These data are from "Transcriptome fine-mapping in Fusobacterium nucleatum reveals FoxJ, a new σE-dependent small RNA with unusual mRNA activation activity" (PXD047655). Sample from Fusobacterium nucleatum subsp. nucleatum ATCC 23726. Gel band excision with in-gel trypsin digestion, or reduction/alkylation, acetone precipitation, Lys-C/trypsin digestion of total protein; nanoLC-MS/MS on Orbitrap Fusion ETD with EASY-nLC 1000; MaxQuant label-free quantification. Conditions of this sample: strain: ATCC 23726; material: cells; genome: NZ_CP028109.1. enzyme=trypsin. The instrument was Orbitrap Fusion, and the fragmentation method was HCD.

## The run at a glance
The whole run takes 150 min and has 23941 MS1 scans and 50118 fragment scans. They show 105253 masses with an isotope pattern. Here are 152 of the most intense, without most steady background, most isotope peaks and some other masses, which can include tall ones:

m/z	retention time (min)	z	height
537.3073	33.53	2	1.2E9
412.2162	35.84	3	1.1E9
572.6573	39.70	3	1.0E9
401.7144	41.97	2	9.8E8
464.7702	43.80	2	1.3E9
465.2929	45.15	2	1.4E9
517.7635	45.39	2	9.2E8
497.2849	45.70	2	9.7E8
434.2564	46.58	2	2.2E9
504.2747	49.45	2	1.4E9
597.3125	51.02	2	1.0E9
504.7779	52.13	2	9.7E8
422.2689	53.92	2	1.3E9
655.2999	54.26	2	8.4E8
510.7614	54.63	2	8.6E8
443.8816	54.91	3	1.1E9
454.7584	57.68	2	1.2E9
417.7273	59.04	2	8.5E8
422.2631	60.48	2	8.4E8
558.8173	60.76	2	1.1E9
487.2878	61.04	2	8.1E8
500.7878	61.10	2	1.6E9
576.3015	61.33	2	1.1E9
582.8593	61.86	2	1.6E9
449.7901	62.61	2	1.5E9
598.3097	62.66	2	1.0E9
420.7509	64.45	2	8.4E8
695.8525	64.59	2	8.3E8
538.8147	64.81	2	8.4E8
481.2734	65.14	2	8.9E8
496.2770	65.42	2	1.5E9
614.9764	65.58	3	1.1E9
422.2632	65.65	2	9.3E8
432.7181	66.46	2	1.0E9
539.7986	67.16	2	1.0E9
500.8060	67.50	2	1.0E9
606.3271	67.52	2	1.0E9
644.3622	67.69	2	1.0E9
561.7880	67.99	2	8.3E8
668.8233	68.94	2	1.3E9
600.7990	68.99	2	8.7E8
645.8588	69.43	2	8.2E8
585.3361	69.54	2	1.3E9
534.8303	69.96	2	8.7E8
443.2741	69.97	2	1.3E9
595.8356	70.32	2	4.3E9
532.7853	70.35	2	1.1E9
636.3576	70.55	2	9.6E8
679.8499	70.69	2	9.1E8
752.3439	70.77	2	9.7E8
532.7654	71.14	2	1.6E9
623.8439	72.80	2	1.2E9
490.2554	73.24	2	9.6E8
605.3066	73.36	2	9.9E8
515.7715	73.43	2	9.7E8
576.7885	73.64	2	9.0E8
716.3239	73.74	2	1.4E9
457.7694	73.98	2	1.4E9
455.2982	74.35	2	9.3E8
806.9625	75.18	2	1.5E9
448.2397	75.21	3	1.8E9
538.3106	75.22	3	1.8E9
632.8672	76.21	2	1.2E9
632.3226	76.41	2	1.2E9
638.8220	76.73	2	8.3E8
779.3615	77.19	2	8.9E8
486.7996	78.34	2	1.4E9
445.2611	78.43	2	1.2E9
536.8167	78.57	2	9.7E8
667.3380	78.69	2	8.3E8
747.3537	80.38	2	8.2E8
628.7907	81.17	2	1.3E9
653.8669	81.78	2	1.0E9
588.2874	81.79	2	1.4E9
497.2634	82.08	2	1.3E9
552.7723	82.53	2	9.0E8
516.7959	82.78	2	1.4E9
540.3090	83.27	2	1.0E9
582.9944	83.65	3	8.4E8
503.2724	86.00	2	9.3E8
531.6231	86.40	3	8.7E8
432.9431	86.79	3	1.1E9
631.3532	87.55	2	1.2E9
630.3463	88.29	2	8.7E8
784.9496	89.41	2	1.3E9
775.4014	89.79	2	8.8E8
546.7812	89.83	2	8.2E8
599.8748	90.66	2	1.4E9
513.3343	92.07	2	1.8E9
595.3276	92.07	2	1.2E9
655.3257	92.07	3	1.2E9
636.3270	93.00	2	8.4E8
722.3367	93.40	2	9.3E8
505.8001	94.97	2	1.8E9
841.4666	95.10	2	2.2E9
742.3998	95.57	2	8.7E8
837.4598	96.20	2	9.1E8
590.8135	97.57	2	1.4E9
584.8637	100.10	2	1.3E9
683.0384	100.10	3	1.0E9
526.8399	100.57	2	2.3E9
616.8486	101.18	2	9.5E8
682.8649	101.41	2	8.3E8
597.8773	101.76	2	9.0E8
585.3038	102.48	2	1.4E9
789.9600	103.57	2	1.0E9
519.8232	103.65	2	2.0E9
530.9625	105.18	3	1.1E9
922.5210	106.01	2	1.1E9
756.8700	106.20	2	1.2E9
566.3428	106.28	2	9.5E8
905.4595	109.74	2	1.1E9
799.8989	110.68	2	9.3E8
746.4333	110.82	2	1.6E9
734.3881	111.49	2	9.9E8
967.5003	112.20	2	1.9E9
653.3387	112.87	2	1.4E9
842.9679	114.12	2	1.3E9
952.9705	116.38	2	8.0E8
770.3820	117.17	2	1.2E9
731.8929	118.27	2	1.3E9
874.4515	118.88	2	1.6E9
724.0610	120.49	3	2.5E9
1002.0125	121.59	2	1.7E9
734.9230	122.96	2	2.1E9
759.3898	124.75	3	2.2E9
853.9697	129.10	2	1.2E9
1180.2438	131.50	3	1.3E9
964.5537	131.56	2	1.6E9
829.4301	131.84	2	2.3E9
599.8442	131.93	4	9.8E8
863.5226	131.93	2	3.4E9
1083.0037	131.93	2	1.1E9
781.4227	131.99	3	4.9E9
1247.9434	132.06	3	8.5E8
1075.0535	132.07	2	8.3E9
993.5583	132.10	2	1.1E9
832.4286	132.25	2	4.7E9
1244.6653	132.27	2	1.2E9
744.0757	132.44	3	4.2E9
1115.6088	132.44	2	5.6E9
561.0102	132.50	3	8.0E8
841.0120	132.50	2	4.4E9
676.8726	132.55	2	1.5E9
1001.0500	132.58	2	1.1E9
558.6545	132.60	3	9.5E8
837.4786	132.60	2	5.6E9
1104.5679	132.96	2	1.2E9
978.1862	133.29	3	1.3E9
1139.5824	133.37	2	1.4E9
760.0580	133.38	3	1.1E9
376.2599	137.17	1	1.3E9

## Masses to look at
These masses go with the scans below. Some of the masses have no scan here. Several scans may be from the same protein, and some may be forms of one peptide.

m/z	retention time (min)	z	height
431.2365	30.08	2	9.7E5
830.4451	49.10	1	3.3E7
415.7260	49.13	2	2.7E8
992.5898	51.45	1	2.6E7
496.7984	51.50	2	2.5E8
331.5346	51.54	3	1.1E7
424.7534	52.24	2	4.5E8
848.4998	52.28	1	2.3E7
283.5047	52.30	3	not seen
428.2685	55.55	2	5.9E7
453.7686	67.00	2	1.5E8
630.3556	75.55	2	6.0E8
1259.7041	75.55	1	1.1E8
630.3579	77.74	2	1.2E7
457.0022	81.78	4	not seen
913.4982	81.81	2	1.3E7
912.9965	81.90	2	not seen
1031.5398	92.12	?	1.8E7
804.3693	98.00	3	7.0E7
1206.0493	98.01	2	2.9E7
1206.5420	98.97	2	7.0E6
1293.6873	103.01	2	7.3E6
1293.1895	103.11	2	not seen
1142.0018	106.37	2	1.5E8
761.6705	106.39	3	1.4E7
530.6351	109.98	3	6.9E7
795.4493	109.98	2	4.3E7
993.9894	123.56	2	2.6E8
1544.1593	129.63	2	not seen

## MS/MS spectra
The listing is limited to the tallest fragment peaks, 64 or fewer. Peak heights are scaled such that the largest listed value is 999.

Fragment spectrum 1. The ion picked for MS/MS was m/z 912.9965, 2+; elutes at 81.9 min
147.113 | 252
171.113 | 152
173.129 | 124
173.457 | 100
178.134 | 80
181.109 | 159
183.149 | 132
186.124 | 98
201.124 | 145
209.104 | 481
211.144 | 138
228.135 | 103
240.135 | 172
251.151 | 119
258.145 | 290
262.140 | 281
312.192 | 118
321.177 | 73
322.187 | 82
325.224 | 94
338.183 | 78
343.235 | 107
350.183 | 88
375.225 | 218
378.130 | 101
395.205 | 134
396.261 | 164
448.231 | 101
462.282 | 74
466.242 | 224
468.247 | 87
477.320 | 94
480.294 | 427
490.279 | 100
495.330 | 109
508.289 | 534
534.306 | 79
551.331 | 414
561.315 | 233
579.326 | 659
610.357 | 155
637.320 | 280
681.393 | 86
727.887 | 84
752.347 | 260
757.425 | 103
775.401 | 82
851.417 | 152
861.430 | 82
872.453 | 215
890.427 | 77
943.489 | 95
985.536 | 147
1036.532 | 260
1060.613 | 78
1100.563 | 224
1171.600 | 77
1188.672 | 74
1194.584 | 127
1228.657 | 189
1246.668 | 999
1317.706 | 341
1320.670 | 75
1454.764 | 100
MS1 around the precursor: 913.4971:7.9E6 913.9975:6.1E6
Match: LGSIHAPIGKVDFDLDK
Chance of being right: 0.99
From: Large ribosomal subunit protein uL1 (rplA, Q8RHI3)
Peak assignments: {"147.113": "y1", "262.140": "y2", "375.225": "y3", "637.320": "y5", "752.347": "y6", "851.417": "y7", "1036.532": "y9", "1246.668": "y11", "1317.706": "y12", "1454.764": "y13", "727.887": "y13²⁺", "171.113": "b2", "258.145": "b3", "508.289": "b5", "579.326": "b6", "1188.672": "b12", "1228.657": "y11-H2O", "240.135": "b3-H2O", "490.279": "b5-H2O", "561.315": "b6-H2O", "480.294": "a5", "551.331": "a6", "173.129": "int SI-CO", "181.109": "int HA-CO", "183.149": "int PI-CO", "186.124": "int GK", "201.124": "int SI", "209.104": "int HA", "211.144": "int PI", "251.151": "int IH", "322.187": "int IHA", "338.183": "int SIH", "378.130": "int DFD", "395.205": "int GSIH", "396.261": "int PIGK", "495.330": "int PIGKV", "610.357": "int PIGKVD"}

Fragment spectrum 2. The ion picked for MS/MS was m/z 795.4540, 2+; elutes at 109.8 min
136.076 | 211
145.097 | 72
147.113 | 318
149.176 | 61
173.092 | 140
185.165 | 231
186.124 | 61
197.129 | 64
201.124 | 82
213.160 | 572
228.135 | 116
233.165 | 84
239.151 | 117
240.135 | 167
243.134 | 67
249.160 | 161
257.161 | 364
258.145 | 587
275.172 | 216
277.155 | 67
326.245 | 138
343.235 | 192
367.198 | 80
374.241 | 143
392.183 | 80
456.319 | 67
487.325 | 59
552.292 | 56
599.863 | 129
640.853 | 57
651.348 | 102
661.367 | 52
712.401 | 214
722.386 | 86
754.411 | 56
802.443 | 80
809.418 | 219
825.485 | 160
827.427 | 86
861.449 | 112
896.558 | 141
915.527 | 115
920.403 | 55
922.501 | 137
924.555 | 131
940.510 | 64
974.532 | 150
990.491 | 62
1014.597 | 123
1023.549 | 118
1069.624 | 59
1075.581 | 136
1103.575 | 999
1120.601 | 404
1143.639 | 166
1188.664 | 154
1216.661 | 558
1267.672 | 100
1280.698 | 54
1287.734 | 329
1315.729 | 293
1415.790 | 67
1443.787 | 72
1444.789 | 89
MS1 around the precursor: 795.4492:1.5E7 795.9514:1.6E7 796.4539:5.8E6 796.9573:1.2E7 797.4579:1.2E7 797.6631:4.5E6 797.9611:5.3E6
Match: LYDIREALELVQK
Chance of being right: 0.90
From: Large ribosomal subunit protein uL1 (rplA, Q8RHI3)
Peak assignments: {"147.113": "y1", "275.172": "y2", "374.241": "y3", "487.325": "y4", "599.863": "y10²⁺", "277.155": "b2", "392.183": "b3", "661.367": "b5", "861.449": "b7", "974.532": "b8", "1103.575": "b9", "552.292": "b9²⁺", "1216.661": "b10", "1315.729": "b11", "1443.787": "b12", "257.161": "y2-H2O", "258.145": "y2-NH3", "249.160": "a2", "1075.581": "a9", "1188.664": "a10", "1287.734": "a11", "1415.790": "a12", "185.165": "int LV-CO", "213.160": "int LV", "228.135": "int VQ", "243.134": "int LE", "136.076": "immonium Y", "1444.789": "b12+i"}

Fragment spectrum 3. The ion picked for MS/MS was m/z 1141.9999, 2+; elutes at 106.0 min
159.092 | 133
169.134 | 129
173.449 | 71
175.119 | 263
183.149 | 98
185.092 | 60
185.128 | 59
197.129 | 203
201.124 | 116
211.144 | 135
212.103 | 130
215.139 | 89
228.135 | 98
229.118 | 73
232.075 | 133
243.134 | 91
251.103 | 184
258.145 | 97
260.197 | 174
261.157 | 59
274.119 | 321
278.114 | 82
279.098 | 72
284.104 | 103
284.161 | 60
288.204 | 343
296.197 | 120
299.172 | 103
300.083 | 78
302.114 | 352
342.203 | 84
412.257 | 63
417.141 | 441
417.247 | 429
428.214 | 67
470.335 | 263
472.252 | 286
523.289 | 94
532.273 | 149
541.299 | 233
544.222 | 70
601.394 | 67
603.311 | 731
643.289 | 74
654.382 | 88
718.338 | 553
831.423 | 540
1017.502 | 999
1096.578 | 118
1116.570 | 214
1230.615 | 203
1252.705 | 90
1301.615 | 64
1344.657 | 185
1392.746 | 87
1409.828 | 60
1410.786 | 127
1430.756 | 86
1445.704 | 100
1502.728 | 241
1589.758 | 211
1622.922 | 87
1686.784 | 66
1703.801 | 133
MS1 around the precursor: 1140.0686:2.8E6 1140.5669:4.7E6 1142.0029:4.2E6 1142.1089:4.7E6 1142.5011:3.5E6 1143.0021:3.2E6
Match: DWDYNSGTNNVWLDADELR
Chance of being right: 0.99
From: UDP-N-acetylglucosamine 4,6-dehydratase (pseB, D5RFG3)
Peak assignments: {"175.119": "y1", "288.204": "y2", "417.247": "y3", "532.273": "y4", "603.311": "y5", "718.338": "y6", "831.423": "y7", "1017.502": "y8", "1116.570": "y9", "1230.615": "y10", "1344.657": "y11", "1445.704": "y12", "1502.728": "y13", "1589.758": "y14", "1703.801": "y15", "302.114": "b2", "417.141": "b3", "1686.784": "y15-NH3", "284.104": "b2-H2O", "274.119": "a2", "201.124": "int LD-CO", "215.139": "int EL-CO", "229.118": "int LD", "243.134": "int EL", "251.103": "int DY-CO", "278.114": "int YN", "279.098": "int DY", "159.092": "immonium W"}

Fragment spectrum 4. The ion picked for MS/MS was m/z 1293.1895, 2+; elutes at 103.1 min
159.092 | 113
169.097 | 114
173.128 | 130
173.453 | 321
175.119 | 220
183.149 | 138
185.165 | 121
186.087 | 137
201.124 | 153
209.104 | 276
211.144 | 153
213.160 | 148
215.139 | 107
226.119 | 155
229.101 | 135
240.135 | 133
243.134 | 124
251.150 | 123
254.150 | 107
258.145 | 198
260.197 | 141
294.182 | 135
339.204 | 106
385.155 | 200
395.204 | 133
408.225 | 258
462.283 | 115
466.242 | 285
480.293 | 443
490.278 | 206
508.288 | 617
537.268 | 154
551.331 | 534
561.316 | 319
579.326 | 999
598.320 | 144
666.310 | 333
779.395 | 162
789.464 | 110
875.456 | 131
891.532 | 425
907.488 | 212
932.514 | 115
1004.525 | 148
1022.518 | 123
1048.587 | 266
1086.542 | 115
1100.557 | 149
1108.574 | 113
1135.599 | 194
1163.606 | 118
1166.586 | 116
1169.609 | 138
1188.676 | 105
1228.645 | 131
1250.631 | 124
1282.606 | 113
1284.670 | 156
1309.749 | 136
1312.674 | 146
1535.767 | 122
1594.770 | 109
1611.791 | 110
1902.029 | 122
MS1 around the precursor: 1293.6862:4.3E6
Relative to scan 1, this peptide measures about 760.39 Da heavier. Recurring here: scan 1's b3, b5, b6 and b12. Shifted by that mass: that scan's y1 to 907.488 (y7 here), y2 to 1022.518 (y8 here), y3 to 1135.599 (y9 here), y7 to 1611.791 (y13 here).
Match: LGSIHAPIGKVDFDLDKIEENFK
Chance of being right: 0.99
From: Large ribosomal subunit protein uL1 (rplA, Q8RHI3)
Peak assignments: {"294.182": "y2", "408.225": "y3", "537.268": "y4", "666.310": "y5", "779.395": "y6", "907.488": "y7", "1022.518": "y8", "1135.599": "y9", "1250.631": "y10", "1611.791": "y13", "258.145": "b3", "508.288": "b5", "579.326": "b6", "789.464": "b8", "1188.676": "b12", "1594.770": "y13-NH3", "240.135": "b3-H2O", "490.278": "b5-H2O", "561.316": "b6-H2O", "480.293": "a5", "551.331": "a6", "1284.670": "precursor-NH3²⁺", "339.204": "int APIG", "395.204": "int GSIH"}

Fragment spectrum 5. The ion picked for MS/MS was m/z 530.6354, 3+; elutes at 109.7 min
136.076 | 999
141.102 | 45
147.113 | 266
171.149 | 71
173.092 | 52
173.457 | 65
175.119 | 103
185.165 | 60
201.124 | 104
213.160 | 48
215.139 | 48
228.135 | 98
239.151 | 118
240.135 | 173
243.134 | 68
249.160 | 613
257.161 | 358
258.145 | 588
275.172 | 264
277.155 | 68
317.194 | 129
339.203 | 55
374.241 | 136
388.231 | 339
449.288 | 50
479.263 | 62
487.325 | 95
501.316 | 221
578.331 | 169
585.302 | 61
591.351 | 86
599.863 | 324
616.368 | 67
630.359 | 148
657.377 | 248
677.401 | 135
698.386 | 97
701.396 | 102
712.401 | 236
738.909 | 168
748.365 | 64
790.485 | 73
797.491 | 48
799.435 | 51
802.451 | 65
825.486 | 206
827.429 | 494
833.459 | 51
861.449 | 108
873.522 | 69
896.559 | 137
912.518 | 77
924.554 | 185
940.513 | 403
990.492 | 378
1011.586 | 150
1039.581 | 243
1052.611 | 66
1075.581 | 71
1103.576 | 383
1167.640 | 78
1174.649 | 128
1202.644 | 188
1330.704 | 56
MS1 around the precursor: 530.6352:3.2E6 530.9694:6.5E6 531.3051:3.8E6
The same neutral mass as scan 2, in a different charge state and at about the same time. Recurring here: scan 2's b2, b7, b9, y1, y2, y3, y4 and y10²⁺.
Match: LYDIREALELVQK
Chance of being right: 0.99
From: Large ribosomal subunit protein uL1 (rplA, Q8RHI3)
Peak assignments: {"147.113": "y1", "275.172": "y2", "374.241": "y3", "487.325": "y4", "616.368": "y5", "599.863": "y10²⁺", "657.377": "y11²⁺", "738.909": "y12²⁺", "277.155": "b2", "861.449": "b7", "1103.576": "b9", "257.161": "y2-H2O", "258.145": "y2-NH3", "591.351": "y10-NH3²⁺", "249.160": "a2", "833.459": "a7", "1075.581": "a9", "185.165": "int LV-CO", "213.160": "int LV", "215.139": "int LE-CO", "228.135": "int VQ", "243.134": "int LE", "136.076": "immonium Y"}

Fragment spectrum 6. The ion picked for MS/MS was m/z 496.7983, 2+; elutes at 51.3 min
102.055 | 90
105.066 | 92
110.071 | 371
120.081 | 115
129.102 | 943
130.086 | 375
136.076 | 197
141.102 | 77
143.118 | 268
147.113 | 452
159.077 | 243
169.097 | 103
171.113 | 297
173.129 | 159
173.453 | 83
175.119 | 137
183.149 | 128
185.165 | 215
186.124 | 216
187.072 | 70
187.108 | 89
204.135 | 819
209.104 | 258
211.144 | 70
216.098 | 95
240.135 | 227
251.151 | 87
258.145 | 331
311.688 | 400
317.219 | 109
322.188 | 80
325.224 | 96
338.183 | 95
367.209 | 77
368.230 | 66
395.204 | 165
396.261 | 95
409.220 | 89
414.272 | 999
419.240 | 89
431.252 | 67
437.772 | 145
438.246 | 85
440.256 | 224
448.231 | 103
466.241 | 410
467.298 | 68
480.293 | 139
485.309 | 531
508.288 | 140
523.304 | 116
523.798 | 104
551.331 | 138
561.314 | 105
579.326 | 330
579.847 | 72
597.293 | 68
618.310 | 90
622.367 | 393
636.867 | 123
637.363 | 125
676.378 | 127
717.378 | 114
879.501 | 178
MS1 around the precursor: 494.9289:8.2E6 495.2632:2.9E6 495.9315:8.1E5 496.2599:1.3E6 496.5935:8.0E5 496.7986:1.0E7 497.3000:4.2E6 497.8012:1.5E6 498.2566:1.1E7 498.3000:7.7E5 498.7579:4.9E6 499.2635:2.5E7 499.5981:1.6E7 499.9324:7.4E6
Compared with scan 1, the neutral mass is about 832.40 Da lighter. The peaks in common include that scan's b2, b3, b5, b6 and y1. Moved by the same mass, divided by the ion's charge: that scan's y9 to 204.135 (y2 here), y11 to 414.272 (y4 here), y12 to 485.309 (y5 here), y13 to 622.367 (y6 here), y13²⁺ to 311.688 (y6²⁺ here).
Match: LGSIHAPIGK
Chance of being right: 0.99
From: Large ribosomal subunit protein uL1 (rplA, Q8RHI3)
Peak assignments: {"147.113": "y1", "204.135": "y2", "317.219": "y3", "414.272": "y4", "485.309": "y5", "622.367": "y6", "311.688": "y6²⁺", "368.230": "y7²⁺", "879.501": "y9", "440.256": "y9²⁺", "171.113": "b2", "258.145": "b3", "508.288": "b5", "579.326": "b6", "676.378": "b7", "129.102": "y1-H2O", "130.086": "y1-NH3", "186.124": "y2-H2O", "187.108": "y2-NH3", "396.261": "y4-H2O", "431.252": "y9-H2O²⁺", "240.135": "b3-H2O", "561.314": "b6-H2O", "143.118": "a2", "480.293": "a5", "551.331": "a6", "141.102": "int AP-CO", "169.097": "int AP", "183.149": "int PI-CO", "209.104": "int HA", "211.144": "int PI", "251.151": "int IH", "322.188": "int IHA", "338.183": "int SIH", "395.204": "int GSIH", "409.220": "int SIHA", "419.240": "int IHAP", "110.071": "immonium H"}

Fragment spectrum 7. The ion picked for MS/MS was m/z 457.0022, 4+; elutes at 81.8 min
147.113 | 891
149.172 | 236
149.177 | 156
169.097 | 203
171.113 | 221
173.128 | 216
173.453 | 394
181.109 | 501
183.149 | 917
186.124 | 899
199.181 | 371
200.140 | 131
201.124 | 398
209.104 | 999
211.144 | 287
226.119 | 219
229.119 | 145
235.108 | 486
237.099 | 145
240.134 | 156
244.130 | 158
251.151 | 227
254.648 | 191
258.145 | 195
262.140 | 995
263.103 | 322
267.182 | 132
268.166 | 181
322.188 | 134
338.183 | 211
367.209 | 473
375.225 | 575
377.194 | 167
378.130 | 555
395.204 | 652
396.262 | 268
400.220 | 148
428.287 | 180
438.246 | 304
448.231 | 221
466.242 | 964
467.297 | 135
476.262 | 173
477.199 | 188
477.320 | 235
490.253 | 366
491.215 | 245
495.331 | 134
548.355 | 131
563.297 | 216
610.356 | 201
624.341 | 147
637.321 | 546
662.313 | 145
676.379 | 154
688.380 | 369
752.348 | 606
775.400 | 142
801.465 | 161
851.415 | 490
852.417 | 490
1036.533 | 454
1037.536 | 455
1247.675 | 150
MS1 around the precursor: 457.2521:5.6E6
Same neutral mass as scan 1, at another charge and at about the same time. The peaks in common include that scan's b3, y1, y2, y3, y5, y6, y7 and y9.
Match: LGSIHAPIGKVDFDLDK
Chance of being right: 0.99
From: Large ribosomal subunit protein uL1 (rplA, Q8RHI3)
Peak assignments: {"147.113": "y1", "262.140": "y2", "375.225": "y3", "490.253": "y4", "637.321": "y5", "752.348": "y6", "851.415": "y7", "1036.533": "y9", "171.113": "b2", "258.145": "b3", "254.648": "b5²⁺", "676.379": "b7", "244.130": "y2-H2O", "240.134": "b3-H2O", "268.166": "int PIG", "322.188": "int IHA", "338.183": "int SIH", "378.130": "int DFD", "395.204": "int GSIH", "396.262": "int PIGK", "400.220": "int GKVD", "477.199": "int VDFD", "491.215": "int DFDL", "495.331": "int PIGKV", "610.356": "int PIGKVD", "852.417": "y7+i", "1037.536": "y9+i"}

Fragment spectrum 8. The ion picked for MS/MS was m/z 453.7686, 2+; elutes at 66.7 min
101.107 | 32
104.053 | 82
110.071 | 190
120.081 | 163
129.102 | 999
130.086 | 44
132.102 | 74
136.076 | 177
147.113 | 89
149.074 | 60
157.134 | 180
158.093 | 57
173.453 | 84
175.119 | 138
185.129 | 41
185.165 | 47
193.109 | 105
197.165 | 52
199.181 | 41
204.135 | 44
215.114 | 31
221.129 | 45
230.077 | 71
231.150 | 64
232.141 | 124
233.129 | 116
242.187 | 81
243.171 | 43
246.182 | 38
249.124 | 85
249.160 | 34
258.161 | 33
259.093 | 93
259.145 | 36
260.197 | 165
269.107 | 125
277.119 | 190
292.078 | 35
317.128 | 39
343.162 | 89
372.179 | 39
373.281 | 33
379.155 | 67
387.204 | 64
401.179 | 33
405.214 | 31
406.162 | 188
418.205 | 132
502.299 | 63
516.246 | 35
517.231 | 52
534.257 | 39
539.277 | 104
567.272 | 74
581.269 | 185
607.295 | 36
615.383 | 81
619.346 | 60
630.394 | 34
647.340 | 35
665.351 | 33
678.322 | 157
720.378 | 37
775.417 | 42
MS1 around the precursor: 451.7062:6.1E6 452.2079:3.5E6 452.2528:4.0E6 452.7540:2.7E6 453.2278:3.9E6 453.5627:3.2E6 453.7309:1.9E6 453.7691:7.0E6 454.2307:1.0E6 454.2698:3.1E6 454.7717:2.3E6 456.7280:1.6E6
Match: KFEELKI
Chance of being right: 0.50
Peak assignments: {"132.102": "y1", "260.197": "y2", "373.281": "y3", "405.214": "b3", "534.257": "b4", "647.340": "b5", "242.187": "y2-H2O", "243.171": "y2-NH3", "258.161": "b2-H2O", "259.145": "b2-NH3", "387.204": "b3-H2O", "516.246": "b4-H2O", "517.231": "b4-NH3", "101.107": "a1", "619.346": "a5", "120.081": "immonium F"}

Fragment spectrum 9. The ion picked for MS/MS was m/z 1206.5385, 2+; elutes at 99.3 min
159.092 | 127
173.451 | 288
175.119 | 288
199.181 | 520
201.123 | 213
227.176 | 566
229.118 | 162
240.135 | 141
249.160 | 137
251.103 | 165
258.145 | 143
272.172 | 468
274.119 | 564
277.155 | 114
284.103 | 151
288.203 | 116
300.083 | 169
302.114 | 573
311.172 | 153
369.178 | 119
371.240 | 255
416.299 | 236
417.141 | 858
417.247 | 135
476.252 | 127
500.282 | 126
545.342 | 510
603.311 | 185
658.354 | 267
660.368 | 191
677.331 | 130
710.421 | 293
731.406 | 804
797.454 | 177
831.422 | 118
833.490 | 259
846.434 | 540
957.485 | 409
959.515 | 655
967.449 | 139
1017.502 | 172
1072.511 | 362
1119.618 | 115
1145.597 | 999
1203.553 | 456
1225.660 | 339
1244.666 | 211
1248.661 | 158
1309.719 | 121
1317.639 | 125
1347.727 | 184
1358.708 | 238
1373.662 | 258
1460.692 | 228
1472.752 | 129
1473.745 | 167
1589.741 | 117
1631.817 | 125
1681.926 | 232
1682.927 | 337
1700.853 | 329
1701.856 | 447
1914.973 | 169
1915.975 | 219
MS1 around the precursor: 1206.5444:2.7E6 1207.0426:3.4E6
Compared with scan 3, this peptide measures about 129.08 Da heavier. Shared peaks include scan 3's b2 and b3. Moved by the same mass: that scan's y11 to 1473.745 (y12 here), y13 to 1631.817 (y14 here).
Match: DWDYNSGTN[Deamidated]NVWLDADELRK
Chance of being right: 0.70
Next best: DWDYN[Deamidated]SGTNNVWLDADELRK, 0.10
Same sequence; the site is what is uncertain.
From: UDP-N-acetylglucosamine 4,6-dehydratase (pseB, D5RFG3), if the peptide is right
Peak assignments (best match): {"416.299": "y3", "545.342": "y4", "660.368": "y5", "731.406": "y6", "846.434": "y7", "959.515": "y8", "1145.597": "y9", "1244.666": "y10", "1358.708": "y11", "1473.745": "y12", "1631.817": "y14", "302.114": "b2", "417.141": "b3", "284.103": "b2-H2O", "274.119": "a2", "201.123": "int LD-CO", "229.118": "int LD", "159.092": "immonium W"}

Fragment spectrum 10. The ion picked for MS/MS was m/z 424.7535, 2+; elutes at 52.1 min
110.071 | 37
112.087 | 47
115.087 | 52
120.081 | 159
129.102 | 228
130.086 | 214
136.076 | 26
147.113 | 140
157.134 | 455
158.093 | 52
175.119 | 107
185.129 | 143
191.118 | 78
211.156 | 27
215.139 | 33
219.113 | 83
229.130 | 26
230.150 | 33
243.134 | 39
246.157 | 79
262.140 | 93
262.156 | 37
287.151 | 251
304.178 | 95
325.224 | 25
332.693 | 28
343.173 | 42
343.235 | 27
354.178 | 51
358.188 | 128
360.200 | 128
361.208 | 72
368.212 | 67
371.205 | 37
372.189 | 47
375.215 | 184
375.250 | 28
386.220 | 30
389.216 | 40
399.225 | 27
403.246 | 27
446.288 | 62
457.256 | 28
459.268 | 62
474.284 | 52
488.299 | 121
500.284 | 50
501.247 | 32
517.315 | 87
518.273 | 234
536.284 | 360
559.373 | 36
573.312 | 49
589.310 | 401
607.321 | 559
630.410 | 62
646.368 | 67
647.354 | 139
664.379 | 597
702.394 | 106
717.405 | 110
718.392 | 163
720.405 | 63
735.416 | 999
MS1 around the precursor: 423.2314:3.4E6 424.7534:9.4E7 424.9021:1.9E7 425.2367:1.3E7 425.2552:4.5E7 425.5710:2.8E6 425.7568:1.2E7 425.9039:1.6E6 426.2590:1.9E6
Match: LAFRVDK
Chance of being right: 0.99
From: Large ribosomal subunit protein uL1 (rplA, Q8RHI3)
Peak assignments: {"147.113": "y1", "262.140": "y2", "361.208": "y3", "517.315": "y4", "664.379": "y5", "332.693": "y5²⁺", "735.416": "y6", "368.212": "y6²⁺", "185.129": "b2", "488.299": "b4", "702.394": "b6", "129.102": "y1-H2O", "130.086": "y1-NH3", "500.284": "y4-NH3", "646.368": "y5-H2O", "647.354": "y5-NH3", "717.405": "y6-H2O", "718.392": "y6-NH3", "157.134": "a2", "191.118": "int AF-CO", "219.113": "int AF", "304.178": "int FR", "371.205": "int RVD", "375.215": "int AFR", "403.246": "int FRV", "474.284": "int AFRV", "518.273": "int FRVD", "112.087": "immonium R-NH3", "120.081": "immonium F"}

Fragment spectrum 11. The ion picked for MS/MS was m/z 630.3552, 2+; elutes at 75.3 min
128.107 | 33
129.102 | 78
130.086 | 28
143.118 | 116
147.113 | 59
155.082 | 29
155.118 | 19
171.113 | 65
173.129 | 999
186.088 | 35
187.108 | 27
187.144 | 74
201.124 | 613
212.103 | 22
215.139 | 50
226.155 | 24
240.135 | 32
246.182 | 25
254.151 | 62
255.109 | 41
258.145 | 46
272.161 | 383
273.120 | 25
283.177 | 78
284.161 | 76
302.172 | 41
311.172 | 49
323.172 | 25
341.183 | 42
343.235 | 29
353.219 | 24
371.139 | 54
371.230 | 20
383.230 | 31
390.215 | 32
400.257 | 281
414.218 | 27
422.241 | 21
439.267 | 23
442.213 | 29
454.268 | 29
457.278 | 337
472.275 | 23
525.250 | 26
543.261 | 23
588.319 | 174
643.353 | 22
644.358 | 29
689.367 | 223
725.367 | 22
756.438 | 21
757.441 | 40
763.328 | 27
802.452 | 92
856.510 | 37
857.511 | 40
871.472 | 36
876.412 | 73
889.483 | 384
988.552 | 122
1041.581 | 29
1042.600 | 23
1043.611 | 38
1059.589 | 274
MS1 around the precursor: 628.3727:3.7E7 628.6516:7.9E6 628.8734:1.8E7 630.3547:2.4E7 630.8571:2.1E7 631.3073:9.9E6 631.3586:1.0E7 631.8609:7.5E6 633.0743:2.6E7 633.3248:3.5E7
Match: TVAVSLTMGPGVK
Chance of being right: 0.99
From: Large ribosomal subunit protein uL1 (rplA, Q8RHI3)
Peak assignments: {"147.113": "y1", "246.182": "y2", "400.257": "y4", "457.278": "y5", "588.319": "y6", "689.367": "y7", "802.452": "y8", "889.483": "y9", "988.552": "y10", "1059.589": "y11", "201.124": "b2", "272.161": "b3", "371.230": "b4", "129.102": "y1-H2O", "130.086": "y1-NH3", "383.230": "y4-NH3", "871.472": "y9-H2O", "1041.581": "y11-H2O", "254.151": "b3-H2O", "353.219": "b4-H2O", "173.129": "a2", "343.235": "a4", "143.118": "int VA-CO", "155.082": "int GP", "171.113": "int VA", "187.108": "int VS", "187.144": "int LT-CO", "212.103": "int GPG", "215.139": "int LT", "240.135": "int AVS-H2O", "258.145": "int AVS", "284.161": "int SLT-H2O", "302.172": "int SLT", "311.172": "int GPGV"}

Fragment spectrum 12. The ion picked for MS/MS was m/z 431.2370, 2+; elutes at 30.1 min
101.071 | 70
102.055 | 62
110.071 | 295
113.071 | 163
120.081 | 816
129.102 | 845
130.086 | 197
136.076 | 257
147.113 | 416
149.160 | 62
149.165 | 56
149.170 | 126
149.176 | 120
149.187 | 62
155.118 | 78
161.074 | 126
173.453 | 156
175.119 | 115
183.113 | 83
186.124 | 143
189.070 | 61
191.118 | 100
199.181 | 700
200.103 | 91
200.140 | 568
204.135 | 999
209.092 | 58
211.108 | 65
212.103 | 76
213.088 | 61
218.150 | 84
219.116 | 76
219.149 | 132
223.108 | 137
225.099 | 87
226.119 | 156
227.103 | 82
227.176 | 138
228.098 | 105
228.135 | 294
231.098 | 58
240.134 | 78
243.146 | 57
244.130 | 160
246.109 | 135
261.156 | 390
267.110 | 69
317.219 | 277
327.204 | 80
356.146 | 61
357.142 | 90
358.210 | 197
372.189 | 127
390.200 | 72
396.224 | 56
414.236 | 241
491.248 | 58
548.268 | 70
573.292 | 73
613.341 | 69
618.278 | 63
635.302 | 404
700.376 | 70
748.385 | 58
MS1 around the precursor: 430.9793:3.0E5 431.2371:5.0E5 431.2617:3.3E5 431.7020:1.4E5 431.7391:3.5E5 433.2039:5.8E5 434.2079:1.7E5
Match: LLSGTENK
Chance of being right: 0.99
From: Glycerol-3-phosphate acyltransferase (plsY, Q8RFY9)
Peak assignments: {"147.113": "y1", "261.156": "y2", "390.200": "y3", "491.248": "y4", "548.268": "y5", "635.302": "y6", "748.385": "y7", "227.176": "b2", "129.102": "y1-H2O", "130.086": "y1-NH3", "243.146": "y2-H2O", "244.130": "y2-NH3", "372.189": "y3-H2O", "618.278": "y6-NH3", "199.181": "a2", "228.098": "int SGT-H2O", "246.109": "int SGT", "102.055": "immonium E"}

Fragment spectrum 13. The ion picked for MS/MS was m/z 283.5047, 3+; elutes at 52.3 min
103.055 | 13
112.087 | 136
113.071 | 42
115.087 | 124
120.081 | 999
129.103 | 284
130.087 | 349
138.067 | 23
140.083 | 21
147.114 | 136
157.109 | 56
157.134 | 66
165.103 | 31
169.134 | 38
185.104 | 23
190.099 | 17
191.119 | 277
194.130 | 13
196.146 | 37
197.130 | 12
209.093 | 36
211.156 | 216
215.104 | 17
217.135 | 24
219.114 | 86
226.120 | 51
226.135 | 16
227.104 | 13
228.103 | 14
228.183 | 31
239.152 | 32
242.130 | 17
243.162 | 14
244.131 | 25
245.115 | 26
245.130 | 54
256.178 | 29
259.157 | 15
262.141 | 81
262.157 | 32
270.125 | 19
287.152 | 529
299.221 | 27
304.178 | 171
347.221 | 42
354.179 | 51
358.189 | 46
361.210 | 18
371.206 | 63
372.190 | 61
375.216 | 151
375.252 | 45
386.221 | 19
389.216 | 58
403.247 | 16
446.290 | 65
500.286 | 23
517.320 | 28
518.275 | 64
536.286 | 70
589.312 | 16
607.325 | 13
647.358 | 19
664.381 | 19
Same neutral mass as scan 10, at another charge and at about the same time. The peaks in common include that scan's y1, y2, y3 and y5.
Match: LAFRVDK
Chance of being right: 0.99
From: Large ribosomal subunit protein uL1 (rplA, Q8RHI3)
Peak assignments: {"147.114": "y1", "262.141": "y2", "361.210": "y3", "259.157": "y4²⁺", "664.381": "y5", "129.103": "y1-H2O", "130.087": "y1-NH3", "244.131": "y2-H2O", "245.115": "y2-NH3", "500.286": "y4-NH3", "647.358": "y5-NH3", "157.134": "a2", "371.206": "int RVD", "375.216": "int AFR", "403.247": "int FRV", "518.275": "int FRVD", "112.087": "immonium R-NH3", "120.081": "immonium F"}

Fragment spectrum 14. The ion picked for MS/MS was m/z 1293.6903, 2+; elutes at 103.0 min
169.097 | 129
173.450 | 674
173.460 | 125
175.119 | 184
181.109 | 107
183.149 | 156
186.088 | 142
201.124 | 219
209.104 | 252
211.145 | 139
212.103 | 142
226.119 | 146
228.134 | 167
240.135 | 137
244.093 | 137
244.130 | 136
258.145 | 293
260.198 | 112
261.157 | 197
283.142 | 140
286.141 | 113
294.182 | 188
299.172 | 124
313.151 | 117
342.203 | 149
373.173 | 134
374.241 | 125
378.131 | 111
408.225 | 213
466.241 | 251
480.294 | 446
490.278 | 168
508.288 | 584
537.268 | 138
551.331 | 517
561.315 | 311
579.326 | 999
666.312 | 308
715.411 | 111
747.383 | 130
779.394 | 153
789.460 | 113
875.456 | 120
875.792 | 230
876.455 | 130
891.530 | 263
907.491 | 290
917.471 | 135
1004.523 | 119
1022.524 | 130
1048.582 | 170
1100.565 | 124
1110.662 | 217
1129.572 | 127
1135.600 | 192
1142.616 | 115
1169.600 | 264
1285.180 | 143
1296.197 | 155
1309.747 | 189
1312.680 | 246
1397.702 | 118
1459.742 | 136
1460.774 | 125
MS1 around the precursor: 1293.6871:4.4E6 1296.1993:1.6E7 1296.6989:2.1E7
Match: LGSIHAPIGKVDFDLDKIEENFK selected as M+1
Chance of being right: 0.99
From: Large ribosomal subunit protein uL1 (rplA, Q8RHI3)
Peak assignments: {"294.182": "y2", "408.225": "y3", "537.268": "y4", "666.312": "y5", "779.394": "y6", "907.491": "y7", "1022.524": "y8", "1135.600": "y9", "1397.702": "y11", "258.145": "b3", "508.288": "b5", "579.326": "b6", "789.460": "b8", "240.135": "b3-H2O", "490.278": "b5-H2O", "561.315": "b6-H2O", "480.294": "a5", "551.331": "a6", "378.131": "int DFD"}

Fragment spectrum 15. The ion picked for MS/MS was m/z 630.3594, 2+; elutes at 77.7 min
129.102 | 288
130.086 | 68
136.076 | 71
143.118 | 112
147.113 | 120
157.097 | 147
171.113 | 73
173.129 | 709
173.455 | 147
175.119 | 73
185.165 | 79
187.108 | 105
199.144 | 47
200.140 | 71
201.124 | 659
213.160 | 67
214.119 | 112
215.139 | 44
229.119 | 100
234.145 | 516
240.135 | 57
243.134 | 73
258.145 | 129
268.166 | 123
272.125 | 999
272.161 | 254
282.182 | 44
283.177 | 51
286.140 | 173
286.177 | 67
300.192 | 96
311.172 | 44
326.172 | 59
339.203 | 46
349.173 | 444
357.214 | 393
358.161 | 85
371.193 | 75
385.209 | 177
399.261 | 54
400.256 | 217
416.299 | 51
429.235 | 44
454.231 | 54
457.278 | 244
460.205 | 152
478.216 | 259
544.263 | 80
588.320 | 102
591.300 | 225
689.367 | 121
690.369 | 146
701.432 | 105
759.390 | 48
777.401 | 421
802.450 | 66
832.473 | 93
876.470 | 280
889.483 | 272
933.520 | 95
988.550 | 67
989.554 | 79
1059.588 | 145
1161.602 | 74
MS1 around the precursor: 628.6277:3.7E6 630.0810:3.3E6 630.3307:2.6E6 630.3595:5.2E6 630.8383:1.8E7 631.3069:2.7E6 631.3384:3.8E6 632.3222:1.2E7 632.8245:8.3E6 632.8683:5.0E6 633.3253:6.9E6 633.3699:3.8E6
The same precursor as scan 11, but 2 min later. Shared peaks include scan 11's y4, y5, y6, y7, y8, y9, y10 and y11.
Match: TVAVSLTMGPGVK
Chance of being right: 0.90
From: Large ribosomal subunit protein uL1 (rplA, Q8RHI3)
Peak assignments: {"147.113": "y1", "400.256": "y4", "457.278": "y5", "588.320": "y6", "689.367": "y7", "802.450": "y8", "889.483": "y9", "988.550": "y10", "1059.588": "y11", "201.124": "b2", "272.161": "b3", "129.102": "y1-H2O", "130.086": "y1-NH3", "286.177": "y3-NH3", "173.129": "a2", "240.135": "int AVS-H2O", "258.145": "int AVS", "282.182": "int VSL-H2O", "300.192": "int VSL", "311.172": "int GPGV", "357.214": "int VAVS", "989.554": "y10+i"}

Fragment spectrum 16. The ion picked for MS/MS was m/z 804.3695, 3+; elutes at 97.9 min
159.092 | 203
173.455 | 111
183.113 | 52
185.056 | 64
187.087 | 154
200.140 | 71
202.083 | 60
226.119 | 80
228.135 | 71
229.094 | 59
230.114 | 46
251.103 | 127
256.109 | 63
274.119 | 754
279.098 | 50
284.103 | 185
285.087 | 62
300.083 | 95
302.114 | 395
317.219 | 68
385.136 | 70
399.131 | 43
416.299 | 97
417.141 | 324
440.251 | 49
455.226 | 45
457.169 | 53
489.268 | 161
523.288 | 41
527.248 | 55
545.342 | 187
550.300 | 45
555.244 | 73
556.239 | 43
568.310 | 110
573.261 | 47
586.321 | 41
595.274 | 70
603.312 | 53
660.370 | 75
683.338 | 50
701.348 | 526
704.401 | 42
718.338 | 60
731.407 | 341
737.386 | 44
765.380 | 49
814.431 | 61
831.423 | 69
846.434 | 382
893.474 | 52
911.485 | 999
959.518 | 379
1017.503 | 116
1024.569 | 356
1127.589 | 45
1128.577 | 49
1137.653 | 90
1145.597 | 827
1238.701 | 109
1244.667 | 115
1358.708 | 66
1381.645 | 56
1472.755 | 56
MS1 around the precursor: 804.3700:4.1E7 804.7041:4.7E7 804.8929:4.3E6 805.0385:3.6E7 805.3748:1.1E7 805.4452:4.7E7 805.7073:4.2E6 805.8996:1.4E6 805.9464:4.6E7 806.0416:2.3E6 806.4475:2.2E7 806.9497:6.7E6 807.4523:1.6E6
Against scan 3, this peptide measures about 128.10 Da heavier. The peaks in common include scan 3's b2 and b3. Shifted by that mass: scan 3's y2 to 416.299 (y3 here), y3 to 545.342 (y4 here), y4 to 660.370 (y5 here), y5 to 731.407 (y6 here), y6 to 846.434 (y7 here).
Match: DWDYNSGTNNVWLDADELRK
Chance of being right: 0.99
From: UDP-N-acetylglucosamine 4,6-dehydratase (pseB, D5RFG3)
Peak assignments: {"416.299": "y3", "545.342": "y4", "660.370": "y5", "731.407": "y6", "846.434": "y7", "959.518": "y8", "1145.597": "y9", "1244.667": "y10", "1358.708": "y11", "1472.755": "y12", "302.114": "b2", "417.141": "b3", "200.140": "y3-NH3²⁺", "1127.589": "y9-H2O", "1128.577": "y9-NH3", "284.103": "b2-H2O", "399.131": "b3-H2O", "274.119": "a2", "202.083": "int NS", "229.094": "int NN", "251.103": "int DY-CO", "279.098": "int DY", "159.092": "immonium W"}

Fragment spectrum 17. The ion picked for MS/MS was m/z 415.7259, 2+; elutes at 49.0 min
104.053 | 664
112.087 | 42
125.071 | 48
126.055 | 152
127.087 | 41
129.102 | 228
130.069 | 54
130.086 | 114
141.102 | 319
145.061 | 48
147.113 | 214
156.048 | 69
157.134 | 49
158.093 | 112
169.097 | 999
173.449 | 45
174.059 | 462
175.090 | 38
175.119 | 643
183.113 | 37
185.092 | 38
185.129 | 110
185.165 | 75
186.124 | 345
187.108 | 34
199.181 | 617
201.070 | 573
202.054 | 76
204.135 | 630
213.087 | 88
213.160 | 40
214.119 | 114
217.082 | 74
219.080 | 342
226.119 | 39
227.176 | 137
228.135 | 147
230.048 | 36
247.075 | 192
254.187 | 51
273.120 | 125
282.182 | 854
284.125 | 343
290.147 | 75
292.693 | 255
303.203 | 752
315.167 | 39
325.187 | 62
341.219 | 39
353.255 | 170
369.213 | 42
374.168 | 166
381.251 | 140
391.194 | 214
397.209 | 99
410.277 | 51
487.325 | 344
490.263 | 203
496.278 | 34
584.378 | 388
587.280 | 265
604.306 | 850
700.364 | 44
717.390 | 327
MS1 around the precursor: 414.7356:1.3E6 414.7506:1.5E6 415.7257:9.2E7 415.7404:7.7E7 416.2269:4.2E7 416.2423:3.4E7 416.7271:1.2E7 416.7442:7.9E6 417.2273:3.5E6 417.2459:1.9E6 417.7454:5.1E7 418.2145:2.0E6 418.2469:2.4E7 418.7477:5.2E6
Match: MDPAIVGK
Chance of being right: 0.98
From: Large ribosomal subunit protein uL1 (rplA, Q8RHI3)
Peak assignments: {"147.113": "y1", "204.135": "y2", "303.203": "y3", "487.325": "y5", "584.378": "y6", "292.693": "y6²⁺", "247.075": "b2", "129.102": "y1-H2O", "130.086": "y1-NH3", "186.124": "y2-H2O", "187.108": "y2-NH3", "219.080": "a2", "282.182": "int PAI", "284.125": "int DPA", "341.219": "int AIVG", "381.251": "int PAIV", "397.209": "int DPAI", "104.053": "immonium M"}

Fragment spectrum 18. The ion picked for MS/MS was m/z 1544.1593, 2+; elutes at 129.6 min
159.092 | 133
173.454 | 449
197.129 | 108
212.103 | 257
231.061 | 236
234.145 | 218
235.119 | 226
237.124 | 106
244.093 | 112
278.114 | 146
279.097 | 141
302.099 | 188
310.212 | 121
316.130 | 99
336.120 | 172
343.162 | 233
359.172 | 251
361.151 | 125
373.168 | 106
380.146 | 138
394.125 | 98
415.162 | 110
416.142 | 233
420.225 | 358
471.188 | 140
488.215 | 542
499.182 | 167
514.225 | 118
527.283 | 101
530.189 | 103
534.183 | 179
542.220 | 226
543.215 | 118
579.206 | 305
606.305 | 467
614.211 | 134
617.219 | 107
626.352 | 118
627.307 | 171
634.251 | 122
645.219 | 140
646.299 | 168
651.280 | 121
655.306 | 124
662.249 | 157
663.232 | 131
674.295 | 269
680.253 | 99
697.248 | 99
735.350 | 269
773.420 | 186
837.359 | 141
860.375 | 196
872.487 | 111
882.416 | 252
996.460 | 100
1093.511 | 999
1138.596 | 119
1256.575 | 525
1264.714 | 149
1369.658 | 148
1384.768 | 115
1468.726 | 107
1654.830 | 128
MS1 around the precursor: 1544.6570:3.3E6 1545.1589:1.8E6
Match: DDANYTYDYGDYYVIYPNFEWWSK
Chance of being right: 0.99
From: UDP-N-acetylglucosamine 4,6-dehydratase (pseB, D5RFG3)
Peak assignments: {"234.145": "y2", "420.225": "y3", "606.305": "y4", "735.350": "y5", "882.416": "y6", "996.460": "y7", "1093.511": "y8", "1256.575": "y9", "1369.658": "y10", "1468.726": "y11", "231.061": "b2", "302.099": "b3", "416.142": "b4", "579.206": "b5", "680.253": "b6", "662.249": "b6-H2O", "663.232": "b6-NH3", "336.120": "int DYG", "359.172": "int PNF", "380.146": "int TYD", "488.215": "int PNFE", "499.182": "int YDYG", "674.295": "int PNFEW", "860.375": "int PNFEWW", "159.092": "immonium W"}

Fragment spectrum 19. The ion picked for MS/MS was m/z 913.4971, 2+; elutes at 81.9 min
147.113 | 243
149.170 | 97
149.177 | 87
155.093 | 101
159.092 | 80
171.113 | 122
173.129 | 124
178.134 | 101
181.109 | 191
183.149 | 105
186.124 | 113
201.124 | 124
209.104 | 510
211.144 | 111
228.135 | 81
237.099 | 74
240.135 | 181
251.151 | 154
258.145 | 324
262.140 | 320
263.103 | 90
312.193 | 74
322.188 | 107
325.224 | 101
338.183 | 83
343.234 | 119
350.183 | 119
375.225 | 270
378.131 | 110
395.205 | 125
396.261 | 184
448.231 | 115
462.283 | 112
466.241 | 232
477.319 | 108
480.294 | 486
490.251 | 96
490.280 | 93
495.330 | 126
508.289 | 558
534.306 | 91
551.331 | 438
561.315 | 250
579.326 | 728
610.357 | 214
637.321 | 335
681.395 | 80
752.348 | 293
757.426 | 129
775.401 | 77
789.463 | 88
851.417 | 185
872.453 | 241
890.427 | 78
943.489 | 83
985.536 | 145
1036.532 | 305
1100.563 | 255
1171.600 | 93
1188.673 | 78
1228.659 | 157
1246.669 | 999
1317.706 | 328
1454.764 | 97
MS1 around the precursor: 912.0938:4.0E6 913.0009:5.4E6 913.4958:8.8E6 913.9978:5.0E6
Match: LGSIHAPIGKVDFDLDK selected as M+1
Chance of being right: 0.99
From: Large ribosomal subunit protein uL1 (rplA, Q8RHI3)
Peak assignments: {"147.113": "y1", "262.140": "y2", "375.225": "y3", "490.251": "y4", "637.321": "y5", "752.348": "y6", "851.417": "y7", "1036.532": "y9", "1246.669": "y11", "1317.706": "y12", "1454.764": "y13", "171.113": "b2", "258.145": "b3", "508.289": "b5", "579.326": "b6", "789.463": "b8", "1188.673": "b12", "1228.659": "y11-H2O", "240.135": "b3-H2O", "490.280": "b5-H2O", "561.315": "b6-H2O", "480.294": "a5", "551.331": "a6", "173.129": "int SI-CO", "181.109": "int HA-CO", "183.149": "int PI-CO", "186.124": "int GK", "201.124": "int SI", "209.104": "int HA", "211.144": "int PI", "251.151": "int IH", "263.103": "int DF", "322.188": "int IHA", "338.183": "int SIH", "378.131": "int DFD", "395.205": "int GSIH", "396.261": "int PIGK", "495.330": "int PIGKV", "610.357": "int PIGKVD"}

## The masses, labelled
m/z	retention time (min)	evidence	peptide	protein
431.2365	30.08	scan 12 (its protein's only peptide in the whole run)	LLSGTENK	plsY (rests on one peptide)
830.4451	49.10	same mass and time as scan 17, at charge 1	MDPAIVGK	rplA
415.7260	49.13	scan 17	MDPAIVGK	rplA
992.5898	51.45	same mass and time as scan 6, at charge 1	LGSIHAPIGK	rplA
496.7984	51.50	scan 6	LGSIHAPIGK	rplA
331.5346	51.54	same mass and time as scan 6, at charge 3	LGSIHAPIGK	rplA
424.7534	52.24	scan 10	LAFRVDK	rplA
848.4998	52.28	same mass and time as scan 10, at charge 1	LAFRVDK	rplA
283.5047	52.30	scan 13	LAFRVDK	rplA
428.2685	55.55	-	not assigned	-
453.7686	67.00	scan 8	KFEELKI (only a guess)	-
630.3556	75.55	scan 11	TVAVSLTMGPGVK	rplA
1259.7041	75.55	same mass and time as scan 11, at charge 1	TVAVSLTMGPGVK	rplA
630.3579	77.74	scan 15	TVAVSLTMGPGVK	rplA
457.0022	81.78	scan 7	LGSIHAPIGKVDFDLDK	rplA
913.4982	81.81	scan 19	LGSIHAPIGKVDFDLDK selected as M+1	rplA
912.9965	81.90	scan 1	LGSIHAPIGKVDFDLDK	rplA
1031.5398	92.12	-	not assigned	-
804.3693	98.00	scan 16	DWDYNSGTNNVWLDADELRK	pseB
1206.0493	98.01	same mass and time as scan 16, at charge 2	DWDYNSGTNNVWLDADELRK	pseB
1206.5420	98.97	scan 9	DWDYNSGTN[Deamidated]NVWLDADELRK (uncertain)	pseB, if the peptide is right
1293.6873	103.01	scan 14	LGSIHAPIGKVDFDLDKIEENFK selected as M+1	rplA
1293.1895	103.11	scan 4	LGSIHAPIGKVDFDLDKIEENFK	rplA
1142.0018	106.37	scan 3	DWDYNSGTNNVWLDADELR	pseB
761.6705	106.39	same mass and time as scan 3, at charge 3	DWDYNSGTNNVWLDADELR	pseB
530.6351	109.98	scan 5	LYDIREALELVQK	rplA
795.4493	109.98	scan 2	LYDIREALELVQK	rplA
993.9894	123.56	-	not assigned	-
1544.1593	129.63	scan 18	DDANYTYDYGDYYVIYPNFEWWSK	pseB

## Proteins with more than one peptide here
- Scans 1, 2, 4, 5, 6, 7, 10, 11, 13, 14, 15, 17 and 19: 7 peptides of Large ribosomal subunit protein uL1 (rplA, Q8RHI3). These scans cover residues 21-33, 162-191 and 212-232 of its 235 residues.
- Scans 3, 16 and 18: 3 peptides of UDP-N-acetylglucosamine 4,6-dehydratase (pseB, D5RFG3). These scans cover residues 272-295 and 308-327 of its 336 residues. Scan 9 may belong here too.